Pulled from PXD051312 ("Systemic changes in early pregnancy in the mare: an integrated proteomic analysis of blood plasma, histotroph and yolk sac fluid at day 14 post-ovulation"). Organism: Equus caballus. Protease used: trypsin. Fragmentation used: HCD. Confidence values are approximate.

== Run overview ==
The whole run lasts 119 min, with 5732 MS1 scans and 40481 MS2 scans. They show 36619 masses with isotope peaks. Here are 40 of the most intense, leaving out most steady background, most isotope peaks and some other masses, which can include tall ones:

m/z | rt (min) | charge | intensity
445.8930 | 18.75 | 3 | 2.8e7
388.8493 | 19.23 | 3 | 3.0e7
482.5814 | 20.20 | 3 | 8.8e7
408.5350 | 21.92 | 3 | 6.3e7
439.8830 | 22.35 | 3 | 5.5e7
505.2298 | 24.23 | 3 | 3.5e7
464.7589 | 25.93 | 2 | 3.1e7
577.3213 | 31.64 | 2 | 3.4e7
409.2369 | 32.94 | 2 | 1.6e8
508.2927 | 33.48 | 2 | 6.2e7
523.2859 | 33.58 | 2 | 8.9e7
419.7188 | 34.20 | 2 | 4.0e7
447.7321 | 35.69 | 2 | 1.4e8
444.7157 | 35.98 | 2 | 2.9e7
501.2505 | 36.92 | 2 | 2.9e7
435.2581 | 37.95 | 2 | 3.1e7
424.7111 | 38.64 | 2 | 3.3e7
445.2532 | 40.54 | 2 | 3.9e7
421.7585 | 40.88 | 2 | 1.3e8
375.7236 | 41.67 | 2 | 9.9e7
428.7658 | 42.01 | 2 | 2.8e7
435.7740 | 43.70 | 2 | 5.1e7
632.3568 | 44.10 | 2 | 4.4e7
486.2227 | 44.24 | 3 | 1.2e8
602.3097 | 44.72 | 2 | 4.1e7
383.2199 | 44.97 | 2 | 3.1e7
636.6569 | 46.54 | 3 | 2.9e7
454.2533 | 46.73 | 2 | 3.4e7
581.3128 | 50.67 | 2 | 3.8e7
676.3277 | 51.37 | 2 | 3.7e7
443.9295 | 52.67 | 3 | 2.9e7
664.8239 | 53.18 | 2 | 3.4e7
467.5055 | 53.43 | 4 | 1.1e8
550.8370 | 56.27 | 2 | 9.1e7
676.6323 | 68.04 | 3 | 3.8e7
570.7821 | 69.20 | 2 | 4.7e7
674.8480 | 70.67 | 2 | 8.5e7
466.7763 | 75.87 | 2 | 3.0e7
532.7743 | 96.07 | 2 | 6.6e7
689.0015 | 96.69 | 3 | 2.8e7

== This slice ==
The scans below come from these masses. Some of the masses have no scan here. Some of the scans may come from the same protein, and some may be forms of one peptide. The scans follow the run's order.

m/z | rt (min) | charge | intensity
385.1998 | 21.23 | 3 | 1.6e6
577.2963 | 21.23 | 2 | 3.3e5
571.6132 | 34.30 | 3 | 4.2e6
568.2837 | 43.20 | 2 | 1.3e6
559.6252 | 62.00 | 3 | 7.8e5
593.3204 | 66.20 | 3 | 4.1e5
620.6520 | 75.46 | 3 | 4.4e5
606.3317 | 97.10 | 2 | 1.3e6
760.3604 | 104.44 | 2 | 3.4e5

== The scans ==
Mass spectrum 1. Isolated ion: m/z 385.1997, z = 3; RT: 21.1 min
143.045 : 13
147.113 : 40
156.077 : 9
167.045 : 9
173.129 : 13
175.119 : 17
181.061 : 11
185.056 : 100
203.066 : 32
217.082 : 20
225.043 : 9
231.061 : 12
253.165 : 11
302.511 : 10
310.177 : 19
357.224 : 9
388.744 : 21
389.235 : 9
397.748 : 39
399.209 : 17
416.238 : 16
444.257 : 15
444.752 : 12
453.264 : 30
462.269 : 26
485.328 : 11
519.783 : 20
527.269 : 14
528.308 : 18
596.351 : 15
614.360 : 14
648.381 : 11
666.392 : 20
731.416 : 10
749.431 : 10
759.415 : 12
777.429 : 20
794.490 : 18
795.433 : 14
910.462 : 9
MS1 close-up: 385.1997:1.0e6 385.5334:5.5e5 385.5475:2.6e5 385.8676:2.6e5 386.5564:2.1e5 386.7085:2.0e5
Match: DDESLRKYK (confident)
From: Rho GDP-dissociation inhibitor 1 (ARHGDIA, F6W039)
What each peak is:
143.045 : 13 <none>
147.113 : 40 <y1>
156.077 : 9 <none>
167.045 : 9 <none>
173.129 : 13 <none>
175.119 : 17 <none>
181.061 : 11 <none>
185.056 : 100 <none>
203.066 : 32 <a2>
217.082 : 20 <none>
225.043 : 9 <none>
231.061 : 12 <b2>
253.165 : 11 <none>
302.511 : 10 <none>
310.177 : 19 <y2>
357.224 : 9 <int SLR>
388.744 : 21 <y6-H2O^2>
389.235 : 9 <y6-NH3^2>
397.748 : 39 <y6^2>
399.209 : 17 <none>
416.238 : 16 <none>
444.257 : 15 <none>
444.752 : 12 <none>
453.264 : 30 <y7-H2O^2>
462.269 : 26 <y7^2>
485.328 : 11 <none>
519.783 : 20 <y8^2>
527.269 : 14 <none>
528.308 : 18 <none>
596.351 : 15 <none>
614.360 : 14 <none>
648.381 : 11 <none>
666.392 : 20 <none>
731.416 : 10 <none>
749.431 : 10 <none>
759.415 : 12 <none>
777.429 : 20 <none>
794.490 : 18 <y6>
795.433 : 14 <none>
910.462 : 9 <none>

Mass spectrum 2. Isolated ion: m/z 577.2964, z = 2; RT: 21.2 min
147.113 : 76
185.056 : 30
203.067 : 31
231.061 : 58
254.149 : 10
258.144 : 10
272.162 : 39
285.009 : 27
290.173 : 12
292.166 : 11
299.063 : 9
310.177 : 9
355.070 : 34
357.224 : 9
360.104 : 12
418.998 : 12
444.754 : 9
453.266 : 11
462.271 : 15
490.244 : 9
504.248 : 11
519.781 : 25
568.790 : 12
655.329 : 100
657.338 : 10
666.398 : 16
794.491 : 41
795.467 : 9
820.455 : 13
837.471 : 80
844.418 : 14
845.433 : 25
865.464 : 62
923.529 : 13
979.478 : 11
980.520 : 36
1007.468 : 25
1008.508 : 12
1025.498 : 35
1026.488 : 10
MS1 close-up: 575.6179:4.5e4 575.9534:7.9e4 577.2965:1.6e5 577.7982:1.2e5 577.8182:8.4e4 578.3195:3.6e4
Same neutral mass as scan 1, at another charge and at about the same time. The peaks in common include scan 1's b2, y1, y2, y6, y7^2 and y8^2.
Match: DDESLRKYK (confident)
From: Rho GDP-dissociation inhibitor 1 (ARHGDIA, F6W039)
What each peak is:
147.113 : 76 <y1>
185.056 : 30 <none>
203.067 : 31 <a2>
231.061 : 58 <b2>
254.149 : 10 <none>
258.144 : 10 <none>
272.162 : 39 <none>
285.009 : 27 <none>
290.173 : 12 <none>
292.166 : 11 <y2-H2O>
299.063 : 9 <none>
310.177 : 9 <y2>
355.070 : 34 <none>
357.224 : 9 <int SLR>
360.104 : 12 <b3>
418.998 : 12 <none>
444.754 : 9 <none>
453.266 : 11 <y7-H2O^2>
462.271 : 15 <y7^2>
490.244 : 9 <none>
504.248 : 11 <b8^2>
519.781 : 25 <y8^2>
568.790 : 12 <precursor-NH3^2>
655.329 : 100 <none>
657.338 : 10 <none>
666.398 : 16 <none>
794.491 : 41 <y6>
795.467 : 9 <none>
820.455 : 13 <none>
837.471 : 80 <none>
844.418 : 14 <b7>
845.433 : 25 <none>
865.464 : 62 <none>
923.529 : 13 <y7>
979.478 : 11 <none>
980.520 : 36 <none>
1007.468 : 25 <b8>
1008.508 : 12 <none>
1025.498 : 35 <none>
1026.488 : 10 <none>

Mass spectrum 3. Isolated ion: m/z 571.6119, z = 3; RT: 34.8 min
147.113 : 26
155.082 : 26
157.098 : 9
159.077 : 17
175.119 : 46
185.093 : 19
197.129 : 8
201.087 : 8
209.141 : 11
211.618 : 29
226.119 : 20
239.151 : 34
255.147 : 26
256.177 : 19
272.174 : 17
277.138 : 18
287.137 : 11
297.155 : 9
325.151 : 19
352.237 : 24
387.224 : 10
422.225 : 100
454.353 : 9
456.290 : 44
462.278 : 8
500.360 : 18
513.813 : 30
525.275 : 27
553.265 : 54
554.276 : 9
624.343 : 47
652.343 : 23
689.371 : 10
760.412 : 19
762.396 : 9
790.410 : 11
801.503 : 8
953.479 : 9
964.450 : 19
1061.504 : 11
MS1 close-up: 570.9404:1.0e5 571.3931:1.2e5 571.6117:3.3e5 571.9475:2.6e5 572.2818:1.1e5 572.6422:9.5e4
Match: RAGHMVPSDQGDMALK (probable)
From: Carboxypeptidase (SCPEP1, A0A3Q2H6B6)
What each peak is:
147.113 : 26 <y1>
155.082 : 26 <none>
157.098 : 9 <none>
159.077 : 17 <none>
175.119 : 46 <none>
185.093 : 19 <none>
197.129 : 8 <none>
201.087 : 8 <none>
209.141 : 11 <none>
211.618 : 29 <b4^2>
226.119 : 20 <none>
239.151 : 34 <none>
255.147 : 26 <none>
256.177 : 19 <none>
272.174 : 17 <none>
277.138 : 18 <b5^2>
287.137 : 11 <none>
297.155 : 9 <none>
325.151 : 19 <none>
352.237 : 24 <none>
387.224 : 10 <none>
422.225 : 100 <b4>
454.353 : 9 <none>
456.290 : 44 <none>
462.278 : 8 <y4>
500.360 : 18 <none>
513.813 : 30 <none>
525.275 : 27 <a5>
553.265 : 54 <b5>
554.276 : 9 <none>
624.343 : 47 <a6>
652.343 : 23 <b6>
689.371 : 10 <none>
760.412 : 19 <none>
762.396 : 9 <y7>
790.410 : 11 <none>
801.503 : 8 <none>
953.479 : 9 <none>
964.450 : 19 <y9>
1061.504 : 11 <y10>

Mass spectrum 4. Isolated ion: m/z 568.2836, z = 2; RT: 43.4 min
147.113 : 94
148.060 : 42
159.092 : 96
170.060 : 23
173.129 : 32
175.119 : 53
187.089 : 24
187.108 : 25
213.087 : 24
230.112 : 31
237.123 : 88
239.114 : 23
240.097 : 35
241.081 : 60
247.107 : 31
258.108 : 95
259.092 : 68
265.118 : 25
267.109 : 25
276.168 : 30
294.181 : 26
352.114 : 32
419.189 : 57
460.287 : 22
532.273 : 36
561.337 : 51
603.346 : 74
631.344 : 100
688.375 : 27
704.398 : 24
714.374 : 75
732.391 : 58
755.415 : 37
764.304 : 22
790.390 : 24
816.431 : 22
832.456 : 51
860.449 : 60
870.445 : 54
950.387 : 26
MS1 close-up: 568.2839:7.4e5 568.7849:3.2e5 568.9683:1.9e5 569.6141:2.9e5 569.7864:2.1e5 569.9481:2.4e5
Match: MMRLVTQQE (confident)
From: Carboxypeptidase (SCPEP1, A0A3Q2H6B6)
What each peak is:
147.113 : 94 <none>
148.060 : 42 <y1>
159.092 : 96 <none>
170.060 : 23 <none>
173.129 : 32 <none>
175.119 : 53 <none>
187.089 : 24 <none>
187.108 : 25 <none>
213.087 : 24 <none>
230.112 : 31 <none>
237.123 : 88 <none>
239.114 : 23 <none>
240.097 : 35 <none>
241.081 : 60 <none>
247.107 : 31 <none>
258.108 : 95 <y2-H2O>
259.092 : 68 <y2-NH3>
265.118 : 25 <none>
267.109 : 25 <none>
276.168 : 30 <none>
294.181 : 26 <none>
352.114 : 32 <none>
419.189 : 57 <b3>
460.287 : 22 <none>
532.273 : 36 <b4>
561.337 : 51 <none>
603.346 : 74 <a5>
631.344 : 100 <b5>
688.375 : 27 <none>
704.398 : 24 <a6>
714.374 : 75 <b6-H2O>
732.391 : 58 <b6>
755.415 : 37 <none>
764.304 : 22 <none>
790.390 : 24 <none>
816.431 : 22 <none>
832.456 : 51 <a7>
860.449 : 60 <b7>
870.445 : 54 <none>
950.387 : 26 <none>

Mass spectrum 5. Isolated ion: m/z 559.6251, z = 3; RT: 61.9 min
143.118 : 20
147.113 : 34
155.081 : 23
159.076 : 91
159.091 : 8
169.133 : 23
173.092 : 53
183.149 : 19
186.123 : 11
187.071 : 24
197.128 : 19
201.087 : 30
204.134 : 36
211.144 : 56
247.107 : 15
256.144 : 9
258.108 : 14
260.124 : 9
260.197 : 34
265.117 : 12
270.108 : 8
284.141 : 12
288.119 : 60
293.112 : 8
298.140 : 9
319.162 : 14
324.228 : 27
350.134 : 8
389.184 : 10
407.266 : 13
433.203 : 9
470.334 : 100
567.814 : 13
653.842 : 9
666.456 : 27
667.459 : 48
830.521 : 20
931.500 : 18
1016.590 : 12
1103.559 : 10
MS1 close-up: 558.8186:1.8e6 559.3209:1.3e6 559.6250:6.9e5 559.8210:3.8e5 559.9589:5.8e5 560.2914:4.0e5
Match: AEGLGDGYRLVINDGK (confident)
From: Histidine triad nucleotide binding protein 2 (HINT2, F7D5N4)
What each peak is:
143.118 : 20 <none>
147.113 : 34 <y1>
155.081 : 23 <none>
159.076 : 91 <none>
159.091 : 8 <none>
169.133 : 23 <none>
173.092 : 53 <a2>
183.149 : 19 <none>
186.123 : 11 <y2-H2O>
187.071 : 24 <none>
197.128 : 19 <none>
201.087 : 30 <b2>
204.134 : 36 <y2>
211.144 : 56 <none>
247.107 : 15 <none>
256.144 : 9 <none>
258.108 : 14 <b3>
260.124 : 9 <none>
260.197 : 34 <none>
265.117 : 12 <none>
270.108 : 8 <none>
284.141 : 12 <none>
288.119 : 60 <none>
293.112 : 8 <none>
298.140 : 9 <none>
319.162 : 14 <y3>
324.228 : 27 <none>
350.134 : 8 <none>
389.184 : 10 <none>
407.266 : 13 <none>
433.203 : 9 <y4>
470.334 : 100 <none>
567.814 : 13 <y10^2>
653.842 : 9 <y12^2>
666.456 : 27 <none>
667.459 : 48 <none>
830.521 : 20 <none>
931.500 : 18 <none>
1016.590 : 12 <none>
1103.559 : 10 <none>

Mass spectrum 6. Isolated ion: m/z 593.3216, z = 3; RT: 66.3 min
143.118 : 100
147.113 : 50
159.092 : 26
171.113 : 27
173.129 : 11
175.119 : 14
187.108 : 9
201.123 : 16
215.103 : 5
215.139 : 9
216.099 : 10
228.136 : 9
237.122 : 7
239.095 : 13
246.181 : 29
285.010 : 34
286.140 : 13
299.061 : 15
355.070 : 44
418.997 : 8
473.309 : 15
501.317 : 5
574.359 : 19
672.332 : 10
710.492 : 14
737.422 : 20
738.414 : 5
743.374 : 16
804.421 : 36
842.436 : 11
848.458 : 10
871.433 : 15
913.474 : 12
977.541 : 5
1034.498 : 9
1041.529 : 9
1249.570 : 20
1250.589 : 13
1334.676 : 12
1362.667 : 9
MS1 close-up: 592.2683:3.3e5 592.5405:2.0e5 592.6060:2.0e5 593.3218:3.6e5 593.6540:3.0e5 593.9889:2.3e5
Match: AVDVDRSVAQYTGGIVK (confident)
From: Mitochondrial-processing peptidase subunit alpha (PMPCA, A0A9L0SL90)
What each peak is:
143.118 : 100 <a2>
147.113 : 50 <y1>
159.092 : 26 <none>
171.113 : 27 <b2>
173.129 : 11 <none>
175.119 : 14 <none>
187.108 : 9 <int SV>
201.123 : 16 <none>
215.103 : 5 <int VD>
215.139 : 9 <none>
216.099 : 10 <int TGG>
228.136 : 9 <int GGI>
237.122 : 7 <none>
239.095 : 13 <none>
246.181 : 29 <y2>
285.010 : 34 <none>
286.140 : 13 <b3>
299.061 : 15 <none>
355.070 : 44 <none>
418.997 : 8 <none>
473.309 : 15 <y5>
501.317 : 5 <none>
574.359 : 19 <y6>
672.332 : 10 <none>
710.492 : 14 <none>
737.422 : 20 <y7>
738.414 : 5 <none>
743.374 : 16 <b7>
804.421 : 36 <y15^2>
842.436 : 11 <b8>
848.458 : 10 <y8-NH3>
871.433 : 15 <none>
913.474 : 12 <b9>
977.541 : 5 <none>
1034.498 : 9 <none>
1041.529 : 9 <b10>
1249.570 : 20 <none>
1250.589 : 13 <none>
1334.676 : 12 <a13>
1362.667 : 9 <b13>

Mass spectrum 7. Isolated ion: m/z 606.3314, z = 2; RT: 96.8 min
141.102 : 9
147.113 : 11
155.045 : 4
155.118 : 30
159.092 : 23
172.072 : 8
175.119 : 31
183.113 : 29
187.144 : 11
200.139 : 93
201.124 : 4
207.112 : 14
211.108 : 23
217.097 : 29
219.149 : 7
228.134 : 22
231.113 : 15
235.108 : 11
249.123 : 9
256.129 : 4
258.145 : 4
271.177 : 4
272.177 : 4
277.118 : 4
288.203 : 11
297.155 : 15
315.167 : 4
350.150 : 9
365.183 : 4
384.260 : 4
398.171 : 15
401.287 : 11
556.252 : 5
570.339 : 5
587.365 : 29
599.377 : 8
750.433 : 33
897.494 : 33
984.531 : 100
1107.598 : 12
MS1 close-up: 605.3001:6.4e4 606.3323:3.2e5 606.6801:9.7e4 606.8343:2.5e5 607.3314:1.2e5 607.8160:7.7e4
Match: NLSFYWILR (confident)
From: Carboxypeptidase (SCPEP1, A0A3Q2H6B6)
What each peak is:
141.102 : 9 <none>
147.113 : 11 <none>
155.045 : 4 <none>
155.118 : 30 <none>
159.092 : 23 <Imm-W>
172.072 : 8 <none>
175.119 : 31 <y1>
183.113 : 29 <int LS-H2O>
187.144 : 11 <none>
200.139 : 93 <a2>
201.124 : 4 <int LS>
207.112 : 14 <int SF-CO>
211.108 : 23 <b2-NH3>
217.097 : 29 <int SF-H2O>
219.149 : 7 <none>
228.134 : 22 <b2>
231.113 : 15 <none>
235.108 : 11 <int SF>
249.123 : 9 <none>
256.129 : 4 <none>
258.145 : 4 <none>
271.177 : 4 <y2-NH3>
272.177 : 4 <none>
277.118 : 4 <none>
288.203 : 11 <y2>
297.155 : 15 <b3-H2O>
315.167 : 4 <b3>
350.150 : 9 <int YW>
365.183 : 4 <none>
384.260 : 4 <y3-NH3>
398.171 : 15 <int SFY>
401.287 : 11 <y3>
556.252 : 5 <none>
570.339 : 5 <y4-NH3>
587.365 : 29 <y4>
599.377 : 8 <none>
750.433 : 33 <y5>
897.494 : 33 <y6>
984.531 : 100 <y7>
1107.598 : 12 <none>

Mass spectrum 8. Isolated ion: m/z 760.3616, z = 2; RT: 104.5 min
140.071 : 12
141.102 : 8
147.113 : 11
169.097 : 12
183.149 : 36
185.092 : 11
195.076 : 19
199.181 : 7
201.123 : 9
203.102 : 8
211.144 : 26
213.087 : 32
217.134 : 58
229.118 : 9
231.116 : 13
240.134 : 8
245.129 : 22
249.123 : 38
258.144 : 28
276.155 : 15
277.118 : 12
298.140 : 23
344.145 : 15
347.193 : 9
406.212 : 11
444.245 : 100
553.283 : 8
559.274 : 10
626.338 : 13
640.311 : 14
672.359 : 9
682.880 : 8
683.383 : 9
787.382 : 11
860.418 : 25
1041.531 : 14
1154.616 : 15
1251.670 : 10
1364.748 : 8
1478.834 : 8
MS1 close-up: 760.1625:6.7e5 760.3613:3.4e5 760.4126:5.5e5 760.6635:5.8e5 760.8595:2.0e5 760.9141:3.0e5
Match: EFLDDLFSFMQK (confident)
From: AT-rich interactive domain-containing protein 3 (ARID3A, H9GZW8)
What each peak is:
140.071 : 12 <none>
141.102 : 8 <none>
147.113 : 11 <y1>
169.097 : 12 <none>
183.149 : 36 <none>
185.092 : 11 <none>
195.076 : 19 <none>
199.181 : 7 <none>
201.123 : 9 <none>
203.102 : 8 <none>
211.144 : 26 <none>
213.087 : 32 <none>
217.134 : 58 <none>
229.118 : 9 <none>
231.116 : 13 <none>
240.134 : 8 <none>
245.129 : 22 <none>
249.123 : 38 <a2>
258.144 : 28 <y2-NH3>
276.155 : 15 <none>
277.118 : 12 <b2>
298.140 : 23 <none>
344.145 : 15 <none>
347.193 : 9 <none>
406.212 : 11 <y3>
444.245 : 100 <none>
553.283 : 8 <y4>
559.274 : 10 <none>
626.338 : 13 <none>
640.311 : 14 <y5>
672.359 : 9 <none>
682.880 : 8 <none>
683.383 : 9 <none>
787.382 : 11 <y6>
860.418 : 25 <none>
1041.531 : 14 <none>
1154.616 : 15 <none>
1251.670 : 10 <none>
1364.748 : 8 <none>
1478.834 : 8 <none>

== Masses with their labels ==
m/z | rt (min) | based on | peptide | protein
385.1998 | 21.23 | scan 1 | DDESLRKYK | ARHGDIA
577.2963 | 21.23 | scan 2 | DDESLRKYK | ARHGDIA
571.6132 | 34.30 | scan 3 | RAGHMVPSDQGDMALK | SCPEP1
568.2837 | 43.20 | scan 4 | MMRLVTQQE | SCPEP1
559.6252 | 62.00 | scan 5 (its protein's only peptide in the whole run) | AEGLGDGYRLVINDGK | HINT2 (rests on one peptide)
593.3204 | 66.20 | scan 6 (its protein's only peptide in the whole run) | AVDVDRSVAQYTGGIVK | PMPCA (rests on one peptide)
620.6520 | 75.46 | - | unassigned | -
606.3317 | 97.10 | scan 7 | NLSFYWILR | SCPEP1
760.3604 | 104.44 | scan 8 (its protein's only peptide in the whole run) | EFLDDLFSFMQK | ARID3A (rests on one peptide)

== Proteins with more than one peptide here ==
- Scans 3, 4 and 7: 3 peptides of Carboxypeptidase (SCPEP1, A0A3Q2H6B6). These scans cover residues 423-455 of its 455 residues.